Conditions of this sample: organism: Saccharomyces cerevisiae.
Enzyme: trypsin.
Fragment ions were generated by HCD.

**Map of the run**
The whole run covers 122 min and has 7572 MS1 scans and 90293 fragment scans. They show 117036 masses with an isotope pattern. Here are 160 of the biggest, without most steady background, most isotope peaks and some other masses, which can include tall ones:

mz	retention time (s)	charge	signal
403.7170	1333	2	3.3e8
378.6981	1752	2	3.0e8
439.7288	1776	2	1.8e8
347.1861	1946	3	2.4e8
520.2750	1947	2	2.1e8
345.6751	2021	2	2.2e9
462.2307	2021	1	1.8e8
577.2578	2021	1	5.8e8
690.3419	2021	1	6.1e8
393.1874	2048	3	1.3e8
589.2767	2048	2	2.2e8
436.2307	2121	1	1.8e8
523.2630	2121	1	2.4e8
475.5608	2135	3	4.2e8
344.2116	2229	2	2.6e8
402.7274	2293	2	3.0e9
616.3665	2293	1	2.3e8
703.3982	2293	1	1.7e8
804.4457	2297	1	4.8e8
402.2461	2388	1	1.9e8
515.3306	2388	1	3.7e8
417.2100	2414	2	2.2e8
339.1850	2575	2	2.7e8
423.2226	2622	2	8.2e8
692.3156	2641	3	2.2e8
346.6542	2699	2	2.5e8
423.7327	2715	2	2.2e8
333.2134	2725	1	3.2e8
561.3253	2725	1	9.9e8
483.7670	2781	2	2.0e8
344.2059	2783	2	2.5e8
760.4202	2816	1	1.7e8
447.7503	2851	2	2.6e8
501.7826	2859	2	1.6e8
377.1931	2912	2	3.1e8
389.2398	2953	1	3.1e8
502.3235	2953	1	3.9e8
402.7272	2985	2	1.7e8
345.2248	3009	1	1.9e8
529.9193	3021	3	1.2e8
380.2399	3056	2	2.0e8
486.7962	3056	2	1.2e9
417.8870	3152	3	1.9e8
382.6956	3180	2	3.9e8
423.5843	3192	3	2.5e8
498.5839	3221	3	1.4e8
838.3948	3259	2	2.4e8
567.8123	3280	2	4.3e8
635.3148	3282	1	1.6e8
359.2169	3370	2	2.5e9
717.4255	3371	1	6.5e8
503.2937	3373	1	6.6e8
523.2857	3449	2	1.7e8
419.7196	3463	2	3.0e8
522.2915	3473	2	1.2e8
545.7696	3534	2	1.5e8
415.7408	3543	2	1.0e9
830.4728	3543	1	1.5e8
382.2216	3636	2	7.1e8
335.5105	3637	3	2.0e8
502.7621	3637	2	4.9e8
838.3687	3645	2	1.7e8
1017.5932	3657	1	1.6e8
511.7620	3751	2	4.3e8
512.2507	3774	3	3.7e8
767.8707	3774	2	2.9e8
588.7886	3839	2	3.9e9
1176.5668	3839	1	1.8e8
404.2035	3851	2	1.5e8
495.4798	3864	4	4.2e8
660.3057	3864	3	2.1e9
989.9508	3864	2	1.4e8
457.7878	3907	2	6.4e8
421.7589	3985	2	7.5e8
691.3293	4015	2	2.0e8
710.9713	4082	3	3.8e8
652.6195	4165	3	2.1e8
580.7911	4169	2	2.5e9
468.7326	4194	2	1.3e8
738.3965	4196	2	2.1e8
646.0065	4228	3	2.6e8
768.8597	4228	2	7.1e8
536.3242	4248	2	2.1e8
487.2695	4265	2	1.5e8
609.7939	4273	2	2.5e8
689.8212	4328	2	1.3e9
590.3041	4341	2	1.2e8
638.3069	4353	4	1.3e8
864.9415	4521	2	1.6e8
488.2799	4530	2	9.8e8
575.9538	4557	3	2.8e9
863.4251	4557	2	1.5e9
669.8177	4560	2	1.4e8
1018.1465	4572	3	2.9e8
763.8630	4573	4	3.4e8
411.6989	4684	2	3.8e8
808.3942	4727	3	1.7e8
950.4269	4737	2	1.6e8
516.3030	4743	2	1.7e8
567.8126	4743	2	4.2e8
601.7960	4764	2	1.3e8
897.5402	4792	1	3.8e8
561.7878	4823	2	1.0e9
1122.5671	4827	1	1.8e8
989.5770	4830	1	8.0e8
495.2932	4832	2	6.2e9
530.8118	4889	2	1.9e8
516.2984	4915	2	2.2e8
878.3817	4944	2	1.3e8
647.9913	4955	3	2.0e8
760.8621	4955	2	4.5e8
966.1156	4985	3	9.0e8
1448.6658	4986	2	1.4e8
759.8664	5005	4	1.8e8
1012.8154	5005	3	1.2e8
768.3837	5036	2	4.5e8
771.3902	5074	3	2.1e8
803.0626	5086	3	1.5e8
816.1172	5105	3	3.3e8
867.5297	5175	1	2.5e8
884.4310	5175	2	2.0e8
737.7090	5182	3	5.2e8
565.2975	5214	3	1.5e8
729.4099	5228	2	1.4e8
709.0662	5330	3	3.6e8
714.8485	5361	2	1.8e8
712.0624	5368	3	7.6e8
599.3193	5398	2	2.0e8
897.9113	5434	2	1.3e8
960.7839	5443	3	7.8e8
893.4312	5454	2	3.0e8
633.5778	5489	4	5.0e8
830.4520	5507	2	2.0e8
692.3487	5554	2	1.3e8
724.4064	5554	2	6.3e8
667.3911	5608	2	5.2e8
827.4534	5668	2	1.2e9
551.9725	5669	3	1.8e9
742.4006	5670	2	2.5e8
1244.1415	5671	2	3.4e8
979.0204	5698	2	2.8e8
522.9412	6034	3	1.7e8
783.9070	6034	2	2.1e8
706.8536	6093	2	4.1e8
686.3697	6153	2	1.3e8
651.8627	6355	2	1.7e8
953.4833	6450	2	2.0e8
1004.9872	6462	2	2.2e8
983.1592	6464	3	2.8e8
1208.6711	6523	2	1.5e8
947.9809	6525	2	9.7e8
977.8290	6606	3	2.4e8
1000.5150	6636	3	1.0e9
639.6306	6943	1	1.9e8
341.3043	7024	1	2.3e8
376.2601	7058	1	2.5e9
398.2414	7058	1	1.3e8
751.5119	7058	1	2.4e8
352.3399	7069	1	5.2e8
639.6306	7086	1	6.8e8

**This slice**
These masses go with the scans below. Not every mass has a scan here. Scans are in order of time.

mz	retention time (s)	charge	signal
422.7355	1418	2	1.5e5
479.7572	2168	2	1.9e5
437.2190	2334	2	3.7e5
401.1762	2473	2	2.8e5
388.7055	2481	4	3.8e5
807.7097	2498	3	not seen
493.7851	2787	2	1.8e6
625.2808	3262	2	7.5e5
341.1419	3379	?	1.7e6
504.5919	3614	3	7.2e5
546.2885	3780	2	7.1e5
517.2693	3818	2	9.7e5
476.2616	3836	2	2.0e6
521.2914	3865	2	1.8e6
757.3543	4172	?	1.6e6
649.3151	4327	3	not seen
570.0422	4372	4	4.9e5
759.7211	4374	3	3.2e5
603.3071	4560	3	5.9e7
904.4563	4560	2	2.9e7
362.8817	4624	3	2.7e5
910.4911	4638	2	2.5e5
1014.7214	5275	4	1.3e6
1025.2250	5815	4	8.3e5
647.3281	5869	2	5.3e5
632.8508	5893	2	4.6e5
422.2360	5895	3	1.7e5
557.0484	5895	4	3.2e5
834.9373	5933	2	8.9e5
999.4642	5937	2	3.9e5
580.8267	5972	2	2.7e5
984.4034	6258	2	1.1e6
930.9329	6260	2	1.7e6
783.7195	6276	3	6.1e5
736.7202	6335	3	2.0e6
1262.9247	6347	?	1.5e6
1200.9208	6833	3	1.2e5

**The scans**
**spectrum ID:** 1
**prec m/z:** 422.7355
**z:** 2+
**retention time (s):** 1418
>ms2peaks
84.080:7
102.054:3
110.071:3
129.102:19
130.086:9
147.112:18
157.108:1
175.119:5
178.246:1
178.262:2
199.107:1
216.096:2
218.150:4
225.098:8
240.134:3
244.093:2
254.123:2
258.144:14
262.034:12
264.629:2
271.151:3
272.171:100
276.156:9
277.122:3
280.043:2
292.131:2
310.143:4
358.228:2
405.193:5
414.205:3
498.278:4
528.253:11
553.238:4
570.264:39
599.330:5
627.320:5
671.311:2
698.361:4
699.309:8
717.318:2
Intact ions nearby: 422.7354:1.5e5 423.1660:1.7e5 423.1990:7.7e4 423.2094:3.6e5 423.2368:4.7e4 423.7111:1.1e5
Putative peptide: REQNVAK
ID confidence: low, 45%
Peaks accounted for: y1 at 147.112, y2 at 218.150, b3 at 414.205, b4 at 528.253, b4++ at 264.629, b5 at 627.320, b6 at 698.361, y1-H2O at 129.102, y1-NH3 at 130.086, immonium K-NH3 at 84.080, immonium E at 102.054

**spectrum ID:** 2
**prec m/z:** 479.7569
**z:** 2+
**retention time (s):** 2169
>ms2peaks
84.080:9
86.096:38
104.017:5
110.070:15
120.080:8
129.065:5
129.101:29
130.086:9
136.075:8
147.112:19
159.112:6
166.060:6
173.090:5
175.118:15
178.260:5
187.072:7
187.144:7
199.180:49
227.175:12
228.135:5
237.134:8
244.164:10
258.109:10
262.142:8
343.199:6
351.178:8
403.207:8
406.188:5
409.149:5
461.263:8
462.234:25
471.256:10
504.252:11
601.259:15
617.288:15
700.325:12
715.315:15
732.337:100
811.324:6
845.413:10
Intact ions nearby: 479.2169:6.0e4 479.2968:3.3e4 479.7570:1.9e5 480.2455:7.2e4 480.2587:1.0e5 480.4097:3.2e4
Putative peptide: IINNTNNR
ID confidence: very high, 98%
Peaks accounted for: y1 at 175.118, y3 at 403.207, y4 at 504.252, y6 at 732.337, y7 at 845.413, b2 at 227.175, y6-NH3 at 715.315, a2 at 199.180, internal IN at 228.135, immonium L/I at 86.096

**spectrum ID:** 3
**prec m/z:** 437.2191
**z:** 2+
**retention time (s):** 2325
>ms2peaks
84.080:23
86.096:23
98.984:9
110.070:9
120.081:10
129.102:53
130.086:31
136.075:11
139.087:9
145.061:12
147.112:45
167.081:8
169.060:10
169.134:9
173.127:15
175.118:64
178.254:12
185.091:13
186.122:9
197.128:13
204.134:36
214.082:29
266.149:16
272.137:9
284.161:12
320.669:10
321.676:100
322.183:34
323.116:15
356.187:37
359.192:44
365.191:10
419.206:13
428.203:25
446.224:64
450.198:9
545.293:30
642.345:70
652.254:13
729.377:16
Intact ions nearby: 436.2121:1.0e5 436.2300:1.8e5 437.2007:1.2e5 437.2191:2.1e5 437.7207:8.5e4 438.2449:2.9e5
Putative peptide: GSSPVSPDK
ID confidence: very high, 99%
Peaks accounted for: y1 at 147.112, y3 at 359.192, y4 at 446.224, y5 at 545.293, y6 at 642.345, y6++ at 321.676, y7 at 729.377, y7++ at 365.191, b2 at 145.061, y1-H2O at 129.102, y1-NH3 at 130.086, y7-H2O++ at 356.187, b3-H2O at 214.082, internal SP-H2O at 167.081, internal PV-CO at 169.134, internal SP at 185.091, internal PV at 197.128, internal SPV-H2O at 266.149, internal SPV at 284.161, immonium K-NH3 at 84.080

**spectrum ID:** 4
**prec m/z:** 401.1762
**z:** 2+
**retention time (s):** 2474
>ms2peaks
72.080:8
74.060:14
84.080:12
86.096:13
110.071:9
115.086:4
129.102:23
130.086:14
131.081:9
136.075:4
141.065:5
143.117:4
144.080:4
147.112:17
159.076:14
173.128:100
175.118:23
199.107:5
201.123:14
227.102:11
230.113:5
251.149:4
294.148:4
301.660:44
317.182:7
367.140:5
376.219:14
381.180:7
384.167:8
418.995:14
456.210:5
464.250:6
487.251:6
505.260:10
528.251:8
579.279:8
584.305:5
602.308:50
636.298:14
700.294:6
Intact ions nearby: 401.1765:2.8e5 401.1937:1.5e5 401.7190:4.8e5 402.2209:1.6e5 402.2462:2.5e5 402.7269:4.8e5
Putative peptide: TGDFSM(ox)K
ID confidence: very high, 99%
Peaks accounted for: y1 at 147.112, y2 at 294.148, y3 at 381.180, y4 at 528.251, y6 at 700.294, b2 at 159.076, y1-H2O at 129.102, y1-NH3 at 130.086, y3-CH4SO at 317.182, y4-CH4SO at 464.250, y5-CH4SO at 579.279, y6-CH4SO at 636.298, b2-H2O at 141.065, a1 at 74.060, a2 at 131.081, immonium K-NH3 at 84.080

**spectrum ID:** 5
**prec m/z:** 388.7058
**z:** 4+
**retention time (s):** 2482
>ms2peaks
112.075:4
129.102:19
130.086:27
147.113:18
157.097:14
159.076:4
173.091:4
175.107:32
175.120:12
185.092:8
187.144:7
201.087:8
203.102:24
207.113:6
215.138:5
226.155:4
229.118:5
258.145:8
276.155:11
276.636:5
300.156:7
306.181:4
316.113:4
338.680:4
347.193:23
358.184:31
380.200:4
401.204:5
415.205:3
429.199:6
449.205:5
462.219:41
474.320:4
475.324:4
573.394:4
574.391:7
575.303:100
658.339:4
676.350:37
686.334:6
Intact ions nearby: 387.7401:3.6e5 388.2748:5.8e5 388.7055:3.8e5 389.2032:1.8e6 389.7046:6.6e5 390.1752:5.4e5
Putative peptide: KIQYNLDTIDAEK picked at isotope +1
ID confidence: moderate, 75%
Also possible: KIQYN(deam)LDTIDAEK - very low, 10%
Either deamidation, or the instrument picked a heavier isotope.
Peaks accounted for, assuming the first: y1 at 147.113, y2 at 276.155, y3 at 347.193, y4 at 462.219, y5 at 575.303, y6 at 676.350, y6++ at 338.680, y1-H2O at 129.102, y1-NH3 at 130.086, y2-H2O at 258.145, y6-H2O at 658.339, internal AE-CO at 173.091, internal TI-CO at 187.144, internal AE at 201.087, internal TI at 215.138, internal LD at 229.118, internal IDA at 300.156, internal DAE at 316.113, internal TIDA at 401.204, internal IDAE at 429.199

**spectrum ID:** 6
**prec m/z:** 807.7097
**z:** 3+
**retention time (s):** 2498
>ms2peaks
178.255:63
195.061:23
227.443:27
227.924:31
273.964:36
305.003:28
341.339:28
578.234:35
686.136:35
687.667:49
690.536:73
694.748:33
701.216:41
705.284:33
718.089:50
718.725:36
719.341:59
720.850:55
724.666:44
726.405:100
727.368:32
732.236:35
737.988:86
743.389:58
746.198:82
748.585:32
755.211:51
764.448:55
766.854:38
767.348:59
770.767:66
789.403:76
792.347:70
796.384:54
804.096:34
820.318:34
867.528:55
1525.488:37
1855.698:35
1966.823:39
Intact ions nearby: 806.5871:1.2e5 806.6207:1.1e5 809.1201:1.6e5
Putative peptide: no confident match

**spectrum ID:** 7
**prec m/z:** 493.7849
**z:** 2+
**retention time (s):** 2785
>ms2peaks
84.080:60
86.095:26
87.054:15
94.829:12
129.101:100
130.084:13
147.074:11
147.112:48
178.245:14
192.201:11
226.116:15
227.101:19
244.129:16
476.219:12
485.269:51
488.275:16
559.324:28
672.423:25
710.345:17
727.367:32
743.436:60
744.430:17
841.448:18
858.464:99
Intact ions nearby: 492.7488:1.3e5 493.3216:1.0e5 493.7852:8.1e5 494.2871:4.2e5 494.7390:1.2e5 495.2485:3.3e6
Putative peptide: KDALANNIK
ID confidence: very high, 99%
Peaks accounted for: y1 at 147.112, y4 at 488.275, y5 at 559.324, y7 at 743.436, y8 at 858.464, b2 at 244.129, b7 at 727.367, y1-H2O at 129.101, y1-NH3 at 130.084, y8-NH3 at 841.448, b2-H2O at 226.116, b2-NH3 at 227.101, b7-NH3 at 710.345, prec-NH3++ at 485.269, immonium K-NH3 at 84.080, immonium L/I at 86.095, immonium N at 87.054

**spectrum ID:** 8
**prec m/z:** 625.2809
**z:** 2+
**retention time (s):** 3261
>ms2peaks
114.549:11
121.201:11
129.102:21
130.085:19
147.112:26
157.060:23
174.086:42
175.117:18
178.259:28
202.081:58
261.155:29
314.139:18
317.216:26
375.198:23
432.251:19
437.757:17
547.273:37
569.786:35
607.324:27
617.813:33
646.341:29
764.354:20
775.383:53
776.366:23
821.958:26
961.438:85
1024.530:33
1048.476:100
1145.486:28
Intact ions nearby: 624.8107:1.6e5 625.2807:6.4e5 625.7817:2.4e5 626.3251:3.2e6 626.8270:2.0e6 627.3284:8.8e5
Putative peptide: NSSGEEVDDGLK
ID confidence: very high, 99%
Peaks accounted for: y1 at 147.112, y3 at 317.216, y4 at 432.251, y5 at 547.273, y6 at 646.341, y7 at 775.383, y9 at 961.438, y10 at 1048.476, b2 at 202.081, y1-H2O at 129.102, y1-NH3 at 130.085, a2 at 174.086

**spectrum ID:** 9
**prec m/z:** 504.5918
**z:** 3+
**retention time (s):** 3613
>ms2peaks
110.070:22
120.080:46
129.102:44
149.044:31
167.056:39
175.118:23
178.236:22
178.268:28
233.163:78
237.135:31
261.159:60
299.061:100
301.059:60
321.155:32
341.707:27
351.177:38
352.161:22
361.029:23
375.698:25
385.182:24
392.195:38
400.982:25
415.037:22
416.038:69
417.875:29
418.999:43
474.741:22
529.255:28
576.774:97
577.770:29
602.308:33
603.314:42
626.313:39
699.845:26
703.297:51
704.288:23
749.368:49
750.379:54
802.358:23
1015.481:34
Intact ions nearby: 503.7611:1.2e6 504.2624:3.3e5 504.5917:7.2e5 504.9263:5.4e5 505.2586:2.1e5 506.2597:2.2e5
Putative peptide: LFVHNVVC[+71.0371]HAC[+71.0371]K
ID confidence: high, 90%
Peaks accounted for: y2 at 321.155, y3 at 392.195, y4 at 529.255, y5 at 703.297, y5++ at 352.161, y6 at 802.358, y8 at 1015.481, y9++ at 576.774, y10++ at 626.313, y10+++ at 417.875, y11++ at 699.845, b2 at 261.159, y1-H2O at 129.102, a2 at 233.163, internal VHN at 351.177, immonium H at 110.070, immonium F at 120.080

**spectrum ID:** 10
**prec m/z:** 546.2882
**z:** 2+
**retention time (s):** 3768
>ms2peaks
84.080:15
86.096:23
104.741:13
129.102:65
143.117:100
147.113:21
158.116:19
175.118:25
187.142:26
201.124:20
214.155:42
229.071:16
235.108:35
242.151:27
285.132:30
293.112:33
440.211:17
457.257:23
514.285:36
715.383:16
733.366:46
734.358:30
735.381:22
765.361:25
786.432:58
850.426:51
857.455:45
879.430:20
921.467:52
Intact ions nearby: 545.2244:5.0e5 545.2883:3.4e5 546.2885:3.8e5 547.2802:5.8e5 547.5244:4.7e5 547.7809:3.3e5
Putative peptide: no confident match

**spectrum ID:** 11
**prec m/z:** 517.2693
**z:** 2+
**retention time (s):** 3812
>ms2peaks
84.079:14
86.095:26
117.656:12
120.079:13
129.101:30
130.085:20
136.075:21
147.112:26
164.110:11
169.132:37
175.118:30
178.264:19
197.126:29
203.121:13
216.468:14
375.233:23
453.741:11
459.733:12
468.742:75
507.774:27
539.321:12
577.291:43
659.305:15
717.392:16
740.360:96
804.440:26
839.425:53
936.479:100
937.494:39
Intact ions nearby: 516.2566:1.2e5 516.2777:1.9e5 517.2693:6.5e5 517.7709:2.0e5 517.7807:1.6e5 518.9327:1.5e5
Putative peptide: PPVYSDISR
ID confidence: very high, 99%
Peaks accounted for: y1 at 175.118, y3 at 375.233, y5 at 577.291, y6 at 740.360, y7 at 839.425, y8 at 936.479, y8++ at 468.742, b6 at 659.305, y8-H2O++ at 459.733, internal PV-CO at 169.132, internal PV at 197.126, immonium L/I at 86.095, immonium Y at 136.075

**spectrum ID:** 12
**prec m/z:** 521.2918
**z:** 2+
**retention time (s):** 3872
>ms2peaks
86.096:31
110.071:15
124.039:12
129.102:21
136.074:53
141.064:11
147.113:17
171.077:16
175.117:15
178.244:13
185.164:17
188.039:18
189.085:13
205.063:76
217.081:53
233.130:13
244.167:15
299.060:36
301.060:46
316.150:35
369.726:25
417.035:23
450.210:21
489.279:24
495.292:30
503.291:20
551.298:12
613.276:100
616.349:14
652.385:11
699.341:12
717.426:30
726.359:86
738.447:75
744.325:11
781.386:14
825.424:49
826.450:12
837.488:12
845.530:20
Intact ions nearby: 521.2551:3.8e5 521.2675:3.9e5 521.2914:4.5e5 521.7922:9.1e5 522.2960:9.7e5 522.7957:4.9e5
Putative peptide: GM(ox)VPIANVPK
ID confidence: very high, 99%
Peaks accounted for: y1 at 147.113, y2 at 244.167, y7 at 738.447, y7++ at 369.726, b2 at 205.063, b7 at 699.341, y1-H2O at 129.102, b2-CH4SO at 141.064, b8-NH3 at 781.386, internal PIANV at 495.292, immonium L/I at 86.096

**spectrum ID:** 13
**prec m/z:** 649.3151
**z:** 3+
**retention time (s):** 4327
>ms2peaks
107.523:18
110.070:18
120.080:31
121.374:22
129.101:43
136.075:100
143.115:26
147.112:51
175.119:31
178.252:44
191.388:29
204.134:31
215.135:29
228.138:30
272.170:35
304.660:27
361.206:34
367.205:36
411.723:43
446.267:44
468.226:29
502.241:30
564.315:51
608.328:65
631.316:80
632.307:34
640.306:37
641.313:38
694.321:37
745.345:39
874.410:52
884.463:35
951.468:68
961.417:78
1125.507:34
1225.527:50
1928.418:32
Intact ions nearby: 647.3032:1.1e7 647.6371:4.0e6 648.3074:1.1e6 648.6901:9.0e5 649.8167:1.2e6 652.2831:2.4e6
Putative peptide: KDHNILTYSENYTYGK
ID confidence: very high, 99%
Peaks accounted for: y1 at 147.112, y2 at 204.134, y5 at 631.316, y6 at 745.345, y7 at 874.410, y8 at 961.417, y10 at 1225.527, b5++ at 304.660, b6++ at 361.206, b7++ at 411.723, y1-H2O at 129.101, immonium H at 110.070, immonium Y at 136.075

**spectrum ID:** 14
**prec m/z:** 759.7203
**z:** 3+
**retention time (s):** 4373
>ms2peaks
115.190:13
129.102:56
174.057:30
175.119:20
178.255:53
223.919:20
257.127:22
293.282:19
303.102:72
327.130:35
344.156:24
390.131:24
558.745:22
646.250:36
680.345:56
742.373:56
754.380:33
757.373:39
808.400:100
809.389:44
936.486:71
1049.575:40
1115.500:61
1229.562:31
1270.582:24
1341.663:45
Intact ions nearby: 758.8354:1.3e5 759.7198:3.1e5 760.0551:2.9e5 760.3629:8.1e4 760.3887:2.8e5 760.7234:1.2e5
Putative peptide: STRPTVNEDDLLKQEQFTR
ID confidence: high, 90%
Peaks accounted for: y1 at 175.119, y5 at 680.345, y6 at 808.400, y7 at 936.486, y8 at 1049.575, b10 at 1115.500, b12 at 1341.663, y13-H2O++ at 809.389

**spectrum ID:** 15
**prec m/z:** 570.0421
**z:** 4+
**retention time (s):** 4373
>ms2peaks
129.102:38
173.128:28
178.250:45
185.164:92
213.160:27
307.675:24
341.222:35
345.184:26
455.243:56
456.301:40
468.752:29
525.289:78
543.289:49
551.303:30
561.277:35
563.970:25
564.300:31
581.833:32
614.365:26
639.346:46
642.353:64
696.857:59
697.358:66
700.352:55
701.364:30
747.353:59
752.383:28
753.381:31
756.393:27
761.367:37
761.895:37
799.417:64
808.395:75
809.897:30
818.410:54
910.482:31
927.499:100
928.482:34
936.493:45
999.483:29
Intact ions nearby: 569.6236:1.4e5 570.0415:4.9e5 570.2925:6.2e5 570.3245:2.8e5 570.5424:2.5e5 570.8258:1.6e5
Putative peptide: STRPTVNEDDLLKQEQFTR
ID confidence: very high, 99%
Peaks accounted for: y4 at 551.303, y6 at 808.395, y7 at 936.493, y7++ at 468.752, y8++ at 525.289, y9++ at 581.833, y10++ at 639.346, y11++ at 696.857, y12++ at 761.367, y13++ at 818.410, b3 at 345.184, b5 at 543.289, b6 at 642.353, b7 at 756.393, b14++ at 799.417, y12-H2O++ at 752.383, y13-NH3++ at 809.897, a6 at 614.365, y11++ isotope at 697.358

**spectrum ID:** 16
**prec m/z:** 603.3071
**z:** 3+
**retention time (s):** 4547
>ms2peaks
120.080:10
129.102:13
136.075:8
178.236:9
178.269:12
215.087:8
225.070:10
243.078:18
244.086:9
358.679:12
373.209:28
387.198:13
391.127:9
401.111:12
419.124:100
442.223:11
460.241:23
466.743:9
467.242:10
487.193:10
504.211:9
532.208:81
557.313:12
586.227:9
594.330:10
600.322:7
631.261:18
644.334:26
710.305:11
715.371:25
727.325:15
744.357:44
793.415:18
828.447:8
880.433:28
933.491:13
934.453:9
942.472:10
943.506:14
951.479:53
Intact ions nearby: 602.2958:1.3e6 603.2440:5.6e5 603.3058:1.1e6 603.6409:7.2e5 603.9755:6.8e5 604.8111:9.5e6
Putative peptide: GSKEDNLIASGYLSPEK
ID confidence: high, 90%
Peaks accounted for: y3 at 373.209, y4 at 460.241, y7 at 793.415, y8 at 880.433, y9 at 951.479, b6 at 631.261, b7 at 744.357, y1-H2O at 129.102, y4-H2O at 442.223, y9-NH3 at 934.453, y9-H2O++ at 467.242, b7-NH3 at 727.325, immonium Y at 136.075

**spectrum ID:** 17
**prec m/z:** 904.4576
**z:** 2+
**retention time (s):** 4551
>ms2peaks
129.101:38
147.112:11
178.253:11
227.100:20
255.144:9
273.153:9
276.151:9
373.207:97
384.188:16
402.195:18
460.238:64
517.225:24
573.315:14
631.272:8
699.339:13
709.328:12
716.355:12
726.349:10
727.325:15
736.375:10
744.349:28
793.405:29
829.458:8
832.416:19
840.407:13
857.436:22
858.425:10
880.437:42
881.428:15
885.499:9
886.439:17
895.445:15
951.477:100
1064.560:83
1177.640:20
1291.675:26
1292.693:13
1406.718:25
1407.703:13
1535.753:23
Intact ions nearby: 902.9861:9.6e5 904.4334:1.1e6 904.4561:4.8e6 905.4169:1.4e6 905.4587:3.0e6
The same neutral mass as scan 16, at another charge and at about the same time. Shared peaks include scan 16's b6, b7, y3, y4, y7, y8 and y9.
Putative peptide: GSKEDNLIASGYLSPEK
ID confidence: very high, 99%
Peaks accounted for: y1 at 147.112, y2 at 276.151, y3 at 373.207, y4 at 460.238, y5 at 573.315, y6 at 736.375, y7 at 793.405, y8 at 880.437, y9 at 951.477, y10 at 1064.560, y11 at 1177.640, y12 at 1291.675, y13 at 1406.718, y14 at 1535.753, y15++ at 832.416, b3 at 273.153, b4 at 402.195, b5 at 517.225, b6 at 631.272, b7 at 744.349, b8 at 857.436, y1-H2O at 129.101, b3-H2O at 255.144, b4-H2O at 384.188, b7-H2O at 726.349, b7-NH3 at 727.325, b8-NH3 at 840.407, a7 at 716.355, prec-H2O++ at 895.445, internal PE at 227.100

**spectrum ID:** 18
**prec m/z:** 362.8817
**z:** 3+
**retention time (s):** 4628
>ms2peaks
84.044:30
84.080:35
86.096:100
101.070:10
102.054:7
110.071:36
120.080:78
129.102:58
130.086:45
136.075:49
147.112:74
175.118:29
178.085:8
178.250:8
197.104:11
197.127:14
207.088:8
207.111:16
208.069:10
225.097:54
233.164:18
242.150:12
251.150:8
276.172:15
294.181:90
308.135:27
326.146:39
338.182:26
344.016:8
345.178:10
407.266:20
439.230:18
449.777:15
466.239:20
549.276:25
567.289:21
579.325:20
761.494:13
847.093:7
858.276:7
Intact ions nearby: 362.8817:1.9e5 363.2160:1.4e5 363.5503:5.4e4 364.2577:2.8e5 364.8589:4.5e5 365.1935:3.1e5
Putative peptide: TSHIQLIFK
ID confidence: very high, 99%
Peaks accounted for: y1 at 147.112, y2 at 294.181, y3 at 407.266, y6 at 761.494, y7++ at 449.777, b3 at 326.146, b4 at 439.230, b5 at 567.289, y1-H2O at 129.102, y1-NH3 at 130.086, y2-H2O at 276.172, b3-H2O at 308.135, b5-H2O at 549.276, internal SH-CO at 197.104, internal SH-H2O at 207.088, internal SH at 225.097, internal IQ at 242.150, internal HI at 251.150, internal SHI at 338.182, internal SHIQ at 466.239, immonium Q-NH3 at 84.044, immonium K-NH3 at 84.080, immonium L/I at 86.096, immonium Q at 101.070, immonium H at 110.071, immonium F at 120.080

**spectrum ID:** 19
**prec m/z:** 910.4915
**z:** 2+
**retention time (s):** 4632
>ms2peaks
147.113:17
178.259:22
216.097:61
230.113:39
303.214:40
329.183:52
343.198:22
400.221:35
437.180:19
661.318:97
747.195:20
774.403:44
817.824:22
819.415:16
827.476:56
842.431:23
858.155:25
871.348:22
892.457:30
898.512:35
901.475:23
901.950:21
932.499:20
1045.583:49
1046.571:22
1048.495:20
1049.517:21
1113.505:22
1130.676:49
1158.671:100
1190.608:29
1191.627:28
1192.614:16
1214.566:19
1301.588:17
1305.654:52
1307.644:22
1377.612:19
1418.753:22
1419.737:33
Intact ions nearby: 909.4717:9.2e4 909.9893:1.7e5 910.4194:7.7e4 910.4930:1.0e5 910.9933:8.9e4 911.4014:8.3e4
Putative peptide: YRGQSNLILLPNSTDK picked at isotope +1
ID confidence: high, 90%
Peaks accounted for: y1 at 147.113, y6 at 661.318, y7 at 774.403, b7 at 819.415, b8 at 932.499, b9 at 1045.583, b10 at 1158.671, a10 at 1130.676, prec-NH3++ at 901.475

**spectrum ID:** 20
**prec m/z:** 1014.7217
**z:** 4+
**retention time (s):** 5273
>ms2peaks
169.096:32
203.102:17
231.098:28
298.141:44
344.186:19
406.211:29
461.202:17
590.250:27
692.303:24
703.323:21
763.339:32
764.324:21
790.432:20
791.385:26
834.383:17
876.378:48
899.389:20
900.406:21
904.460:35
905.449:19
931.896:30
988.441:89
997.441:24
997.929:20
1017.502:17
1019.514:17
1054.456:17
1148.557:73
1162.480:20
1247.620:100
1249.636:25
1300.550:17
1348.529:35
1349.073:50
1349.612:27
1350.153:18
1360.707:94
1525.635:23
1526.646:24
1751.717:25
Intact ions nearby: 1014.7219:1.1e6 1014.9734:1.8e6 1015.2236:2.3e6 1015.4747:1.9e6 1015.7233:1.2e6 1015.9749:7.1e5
Putative peptide: TEILPHVNDEVLPAEYELNQPEPEHC[+71.0371]PGPESDMAGK
ID confidence: high, 90%
Peaks accounted for: y4 at 406.211, y10 at 988.441, y11 at 1162.480, y14 at 1525.635, y16 at 1751.717, y16++ at 876.378, y24+++ at 899.389, b2 at 231.098, b3 at 344.186, b7 at 790.432, b9 at 1019.514, b10 at 1148.557, b11 at 1247.620, b12 at 1360.707, y6-H2O at 590.250, y17-NH3++ at 931.896, a2 at 203.102, internal PA at 169.096, internal PAE at 298.141, internal PAEY at 461.202, internal PHVNDE at 692.303, y14 isotope at 1526.646

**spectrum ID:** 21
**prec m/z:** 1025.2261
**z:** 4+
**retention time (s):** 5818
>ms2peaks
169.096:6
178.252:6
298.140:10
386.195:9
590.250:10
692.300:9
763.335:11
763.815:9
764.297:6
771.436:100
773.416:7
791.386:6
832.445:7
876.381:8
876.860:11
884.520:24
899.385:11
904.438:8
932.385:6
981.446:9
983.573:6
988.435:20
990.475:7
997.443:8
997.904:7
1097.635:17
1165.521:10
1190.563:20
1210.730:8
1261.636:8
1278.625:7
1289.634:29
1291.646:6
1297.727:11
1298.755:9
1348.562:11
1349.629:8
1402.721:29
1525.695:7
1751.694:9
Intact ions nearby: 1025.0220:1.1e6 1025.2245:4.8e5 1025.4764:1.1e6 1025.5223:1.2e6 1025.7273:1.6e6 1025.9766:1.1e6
Against scan 20, this peptide measures about 42.02 Da heavier. Shared peaks include scan 20's y10, y16++ and y24+++. Moved by the same mass: scan 20's b3 to 386.195, b7 to 832.445, b10 to 1190.563, b11 to 1289.634, b12 to 1402.721.
Putative peptide: [+42.0106]-TEILPHVNDEVLPAEYELNQPEPEHC[+71.0371]PGPESDMAGK
ID confidence: low, 60%
Peaks accounted for: y10 at 988.435, y14++ at 763.335, y16++ at 876.381, y24++ at 1348.562, y24+++ at 899.385, b3 at 386.195, b7 at 832.445, b10 at 1190.563, b11 at 1289.634, b12 at 1402.721, y6-H2O at 590.250, b22-NH3++ at 1278.625, a11 at 1261.636, internal PAE at 298.140, internal PHVNDE at 692.300, internal PEPEHC[+71.0371] at 764.297

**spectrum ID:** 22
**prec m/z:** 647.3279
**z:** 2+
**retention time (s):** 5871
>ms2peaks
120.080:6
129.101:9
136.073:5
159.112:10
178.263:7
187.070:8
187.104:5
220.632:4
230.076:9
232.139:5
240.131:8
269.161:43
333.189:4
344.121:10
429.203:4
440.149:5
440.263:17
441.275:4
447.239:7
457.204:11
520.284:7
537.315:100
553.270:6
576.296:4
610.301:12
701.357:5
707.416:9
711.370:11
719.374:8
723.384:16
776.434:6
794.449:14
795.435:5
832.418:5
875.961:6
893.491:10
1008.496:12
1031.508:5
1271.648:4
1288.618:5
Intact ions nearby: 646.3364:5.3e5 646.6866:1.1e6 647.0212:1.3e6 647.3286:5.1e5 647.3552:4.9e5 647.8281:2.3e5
Putative peptide: EGVDGLLYNWK
ID confidence: very high, 99%
Peaks accounted for: y2 at 333.189, y3 at 447.239, y4 at 610.301, y5 at 723.384, y7 at 893.491, y8 at 1008.496, b2 at 187.070, y1-H2O at 129.101, b6-H2O at 553.270, immonium Y at 136.073

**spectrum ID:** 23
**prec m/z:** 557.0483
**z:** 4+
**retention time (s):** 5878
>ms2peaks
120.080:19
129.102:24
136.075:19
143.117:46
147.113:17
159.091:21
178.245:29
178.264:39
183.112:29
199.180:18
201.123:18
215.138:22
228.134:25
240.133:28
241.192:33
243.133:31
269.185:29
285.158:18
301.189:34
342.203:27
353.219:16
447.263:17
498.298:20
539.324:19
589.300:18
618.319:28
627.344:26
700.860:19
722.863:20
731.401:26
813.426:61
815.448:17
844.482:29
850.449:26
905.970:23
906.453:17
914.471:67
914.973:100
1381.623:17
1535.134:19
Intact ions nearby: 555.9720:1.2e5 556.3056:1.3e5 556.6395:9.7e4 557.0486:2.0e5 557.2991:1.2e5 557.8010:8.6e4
Putative peptide: INGIEVRPYEQIWEHLTK
ID confidence: high, 90%
Peaks accounted for: y1 at 147.113, y4 at 498.298, y5 at 627.344, y6 at 813.426, y14++ at 914.471, b2 at 228.134, b3 at 285.158, y1-H2O at 129.102, internal IEV at 342.203, immonium Y at 136.075, immonium W at 159.091, y14++ isotope at 914.973

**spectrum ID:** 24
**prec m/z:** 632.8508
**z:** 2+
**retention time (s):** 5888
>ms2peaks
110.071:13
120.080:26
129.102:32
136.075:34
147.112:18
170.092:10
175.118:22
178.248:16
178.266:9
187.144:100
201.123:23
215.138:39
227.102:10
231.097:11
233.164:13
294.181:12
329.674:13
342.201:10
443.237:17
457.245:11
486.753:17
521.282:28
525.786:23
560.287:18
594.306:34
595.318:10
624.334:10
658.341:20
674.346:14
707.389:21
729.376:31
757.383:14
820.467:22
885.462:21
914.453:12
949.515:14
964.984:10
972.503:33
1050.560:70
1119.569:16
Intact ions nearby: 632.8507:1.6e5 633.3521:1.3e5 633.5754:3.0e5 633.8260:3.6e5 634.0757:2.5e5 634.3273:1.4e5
Putative peptide: TLTEILHYFK
ID confidence: very high, 99%
Peaks accounted for: y1 at 147.112, y2 at 294.181, y3 at 457.245, y4 at 594.306, y5 at 707.389, y6 at 820.467, y7 at 949.515, y8 at 1050.560, y8++ at 525.786, b2 at 215.138, y1-H2O at 129.102, a2 at 187.144, prec-NH3++ at 624.334, internal TE at 231.097, immonium H at 110.071, immonium F at 120.080, immonium Y at 136.075

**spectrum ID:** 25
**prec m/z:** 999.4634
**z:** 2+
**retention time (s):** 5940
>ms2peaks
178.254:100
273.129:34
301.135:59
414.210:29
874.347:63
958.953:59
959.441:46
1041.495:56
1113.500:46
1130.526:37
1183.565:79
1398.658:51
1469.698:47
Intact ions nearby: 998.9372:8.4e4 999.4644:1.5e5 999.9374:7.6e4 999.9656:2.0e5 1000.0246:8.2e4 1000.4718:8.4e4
Putative peptide: NWLDASQAASTEEYKER
ID confidence: high, 90%
Peaks accounted for: y8 at 1041.495, y10 at 1183.565, y12 at 1398.658, y13 at 1469.698, b2 at 301.135

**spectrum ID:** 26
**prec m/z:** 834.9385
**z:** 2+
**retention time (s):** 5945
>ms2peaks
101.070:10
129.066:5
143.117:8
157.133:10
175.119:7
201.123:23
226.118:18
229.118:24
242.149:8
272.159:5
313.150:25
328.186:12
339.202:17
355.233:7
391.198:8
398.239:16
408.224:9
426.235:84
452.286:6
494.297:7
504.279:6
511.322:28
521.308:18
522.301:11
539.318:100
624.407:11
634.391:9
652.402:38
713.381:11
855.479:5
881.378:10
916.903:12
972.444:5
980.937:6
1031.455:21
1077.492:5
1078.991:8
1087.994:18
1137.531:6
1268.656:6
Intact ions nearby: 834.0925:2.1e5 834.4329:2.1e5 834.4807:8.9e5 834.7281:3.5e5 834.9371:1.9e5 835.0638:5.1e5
Putative peptide: no confident match

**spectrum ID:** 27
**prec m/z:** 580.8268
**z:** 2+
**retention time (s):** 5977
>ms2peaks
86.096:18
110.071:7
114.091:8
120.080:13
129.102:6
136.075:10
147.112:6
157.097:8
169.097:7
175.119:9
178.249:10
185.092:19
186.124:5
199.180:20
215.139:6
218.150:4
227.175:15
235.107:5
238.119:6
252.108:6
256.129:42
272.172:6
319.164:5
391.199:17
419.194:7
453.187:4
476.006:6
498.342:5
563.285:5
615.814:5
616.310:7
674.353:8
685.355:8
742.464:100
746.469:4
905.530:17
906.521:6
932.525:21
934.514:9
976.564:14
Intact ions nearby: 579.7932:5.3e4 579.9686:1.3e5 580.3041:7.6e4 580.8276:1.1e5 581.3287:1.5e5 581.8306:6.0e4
Putative peptide: SPAYPFPLLR
ID confidence: very high, 99%
Peaks accounted for: y1 at 175.119, y4 at 498.342, y6 at 742.464, y7 at 905.530, y8 at 976.564, b2 at 185.092, b3 at 256.129, b4 at 419.194, b3-H2O at 238.119, a2 at 157.097, a4 at 391.199, internal PA at 169.097, internal LL-CO at 199.180, internal LL at 227.175, internal AY at 235.107, immonium L/I at 86.096, immonium F at 120.080, immonium Y at 136.075

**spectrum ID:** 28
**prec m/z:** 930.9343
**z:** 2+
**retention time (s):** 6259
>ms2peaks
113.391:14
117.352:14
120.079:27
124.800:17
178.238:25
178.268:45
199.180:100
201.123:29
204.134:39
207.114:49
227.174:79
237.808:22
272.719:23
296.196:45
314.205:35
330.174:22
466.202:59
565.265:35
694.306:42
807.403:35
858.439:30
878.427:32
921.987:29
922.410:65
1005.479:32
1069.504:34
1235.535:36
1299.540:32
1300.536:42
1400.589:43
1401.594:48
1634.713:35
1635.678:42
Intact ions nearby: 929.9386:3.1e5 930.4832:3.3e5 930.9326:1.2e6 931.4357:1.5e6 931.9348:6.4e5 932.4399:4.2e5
Putative peptide: LLSFTDDFDLEVM(ox)DGK
ID confidence: very high, 99%
Peaks accounted for: y2 at 204.134, y4 at 466.202, y5 at 565.265, y6 at 694.306, y7 at 807.403, y8 at 922.410, y9 at 1069.504, y11 at 1299.540, y12 at 1400.589, y14 at 1634.713, b2 at 227.174, b3 at 314.205, y11-CH4SO at 1235.535, b3-H2O at 296.196, a2 at 199.180, internal LS at 201.123, immonium F at 120.079, y11 isotope at 1300.536, y12 isotope at 1401.594

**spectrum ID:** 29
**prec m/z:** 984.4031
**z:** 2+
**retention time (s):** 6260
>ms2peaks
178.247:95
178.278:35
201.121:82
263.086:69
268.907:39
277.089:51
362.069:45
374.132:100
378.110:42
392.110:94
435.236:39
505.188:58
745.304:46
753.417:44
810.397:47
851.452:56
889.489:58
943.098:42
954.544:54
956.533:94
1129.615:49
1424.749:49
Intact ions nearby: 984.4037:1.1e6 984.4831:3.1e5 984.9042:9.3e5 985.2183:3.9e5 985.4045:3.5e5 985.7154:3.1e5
Putative peptide: M(ox)EDLPEM(ox)IEELDIDDE
ID confidence: high, 90%
Peaks accounted for: y2 at 263.086, y3 at 378.110, b2 at 277.089, b3 at 392.110, b4 at 505.188, internal PEM(ox)IEE at 745.304

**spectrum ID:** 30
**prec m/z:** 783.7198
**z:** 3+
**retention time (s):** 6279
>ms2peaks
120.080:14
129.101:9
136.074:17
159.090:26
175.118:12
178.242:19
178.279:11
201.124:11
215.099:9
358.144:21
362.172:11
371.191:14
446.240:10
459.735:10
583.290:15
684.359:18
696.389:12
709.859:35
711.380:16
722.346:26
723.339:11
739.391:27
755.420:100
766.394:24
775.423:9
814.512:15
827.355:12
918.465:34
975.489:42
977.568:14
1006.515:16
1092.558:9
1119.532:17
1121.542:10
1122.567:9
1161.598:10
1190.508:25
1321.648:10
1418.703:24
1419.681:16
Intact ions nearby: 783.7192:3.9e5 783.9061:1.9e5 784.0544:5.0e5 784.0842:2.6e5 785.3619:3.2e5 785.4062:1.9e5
Putative peptide: EVM(ox)EEIALPSLDFYLHDGVR
ID confidence: high, 90%
Peaks accounted for: y1 at 175.118, y4 at 446.240, y5 at 583.290, y6 at 696.389, y8 at 1006.515, y9 at 1121.542, y11 at 1321.648, y12 at 1418.703, y12++ at 709.859, y13++ at 766.394, b3-H2O at 358.144, a2 at 201.124, internal PSLDFY at 723.339, immonium F at 120.080, immonium Y at 136.074

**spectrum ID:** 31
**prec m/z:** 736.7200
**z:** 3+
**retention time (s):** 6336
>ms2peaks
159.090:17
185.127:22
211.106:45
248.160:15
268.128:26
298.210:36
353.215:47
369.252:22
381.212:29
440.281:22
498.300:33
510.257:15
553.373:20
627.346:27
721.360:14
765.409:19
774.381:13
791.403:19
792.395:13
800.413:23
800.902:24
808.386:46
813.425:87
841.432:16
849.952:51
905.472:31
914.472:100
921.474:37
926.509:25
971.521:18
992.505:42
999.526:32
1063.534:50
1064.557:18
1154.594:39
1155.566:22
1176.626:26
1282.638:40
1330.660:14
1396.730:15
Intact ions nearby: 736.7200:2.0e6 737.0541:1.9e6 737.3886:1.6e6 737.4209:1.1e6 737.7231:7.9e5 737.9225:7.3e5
Relative to scan 23, this peptide measures about 17.03 Da lighter. The peaks in common include that scan's y4, y5, y6 and y14++. Moved by the same mass: that scan's b2 to 211.106, b3 to 268.128.
Putative peptide: IN(-nh3)GIEVRPYEQIWEHLTK
ID confidence: moderate, 75%
Peaks accounted for: y2 at 248.160, y4 at 498.300, y5 at 627.346, y6 at 813.425, y7 at 926.509, y12++ at 800.413, y13++ at 849.952, y14++ at 914.472, y16++ at 999.526, b2 at 211.106, b3 at 268.128, b4 at 381.212, b5 at 510.257, b10 at 1154.594, b11 at 1282.638, b13++ at 791.403, y13-NH3++ at 841.432, y14-H2O++ at 905.472, immonium W at 159.090

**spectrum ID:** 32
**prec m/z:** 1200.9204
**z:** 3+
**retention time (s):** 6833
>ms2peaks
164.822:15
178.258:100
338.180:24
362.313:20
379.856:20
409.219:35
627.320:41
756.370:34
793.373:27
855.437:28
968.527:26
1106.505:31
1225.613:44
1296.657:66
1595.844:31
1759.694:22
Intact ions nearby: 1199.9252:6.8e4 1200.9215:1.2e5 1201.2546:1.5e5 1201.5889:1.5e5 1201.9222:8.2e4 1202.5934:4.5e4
Putative peptide: TAAEVSM(ox)GTEITQTDLDNINALAEQIVEFAAYR
ID confidence: high, 90%
Peaks accounted for: y2 at 338.180, y3 at 409.219, y5 at 627.320, y6 at 756.370, y7 at 855.437, y8 at 968.527, y10 at 1225.613, y11 at 1296.657, b11 at 1106.505

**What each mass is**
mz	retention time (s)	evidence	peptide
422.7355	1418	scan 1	REQNVAK (only a guess)
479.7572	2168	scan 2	IINNTNNR
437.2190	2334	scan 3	GSSPVSPDK
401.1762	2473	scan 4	TGDFSM(ox)K
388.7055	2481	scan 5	KIQYNLDTIDAEK picked at isotope +1 (uncertain)
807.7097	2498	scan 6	not assigned
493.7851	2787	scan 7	KDALANNIK
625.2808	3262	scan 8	NSSGEEVDDGLK
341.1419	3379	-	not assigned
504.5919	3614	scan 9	LFVHNVVC[+71.0371]HAC[+71.0371]K
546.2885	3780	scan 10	not assigned
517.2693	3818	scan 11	PPVYSDISR
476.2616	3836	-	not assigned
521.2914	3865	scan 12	GM(ox)VPIANVPK
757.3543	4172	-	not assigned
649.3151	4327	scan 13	KDHNILTYSENYTYGK
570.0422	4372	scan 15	STRPTVNEDDLLKQEQFTR
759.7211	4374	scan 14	STRPTVNEDDLLKQEQFTR
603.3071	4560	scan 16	GSKEDNLIASGYLSPEK
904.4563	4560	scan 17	GSKEDNLIASGYLSPEK
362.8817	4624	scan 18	TSHIQLIFK
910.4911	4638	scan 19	YRGQSNLILLPNSTDK picked at isotope +1
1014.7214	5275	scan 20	TEILPHVNDEVLPAEYELNQPEPEHC[+71.0371]PGPESDMAGK
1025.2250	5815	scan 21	[+42.0106]-TEILPHVNDEVLPAEYELNQPEPEHC[+71.0371]PGPESDMAGK (uncertain)
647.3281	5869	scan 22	EGVDGLLYNWK
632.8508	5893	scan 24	TLTEILHYFK
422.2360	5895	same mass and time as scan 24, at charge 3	TLTEILHYFK
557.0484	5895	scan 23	INGIEVRPYEQIWEHLTK
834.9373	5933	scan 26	not assigned
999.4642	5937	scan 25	NWLDASQAASTEEYKER
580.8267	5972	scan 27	SPAYPFPLLR
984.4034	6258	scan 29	M(ox)EDLPEM(ox)IEELDIDDE
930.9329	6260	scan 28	LLSFTDDFDLEVM(ox)DGK
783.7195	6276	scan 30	EVM(ox)EEIALPSLDFYLHDGVR
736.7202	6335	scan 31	IN(-nh3)GIEVRPYEQIWEHLTK (uncertain)
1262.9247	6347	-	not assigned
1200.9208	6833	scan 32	TAAEVSM(ox)GTEITQTDLDNINALAEQIVEFAAYR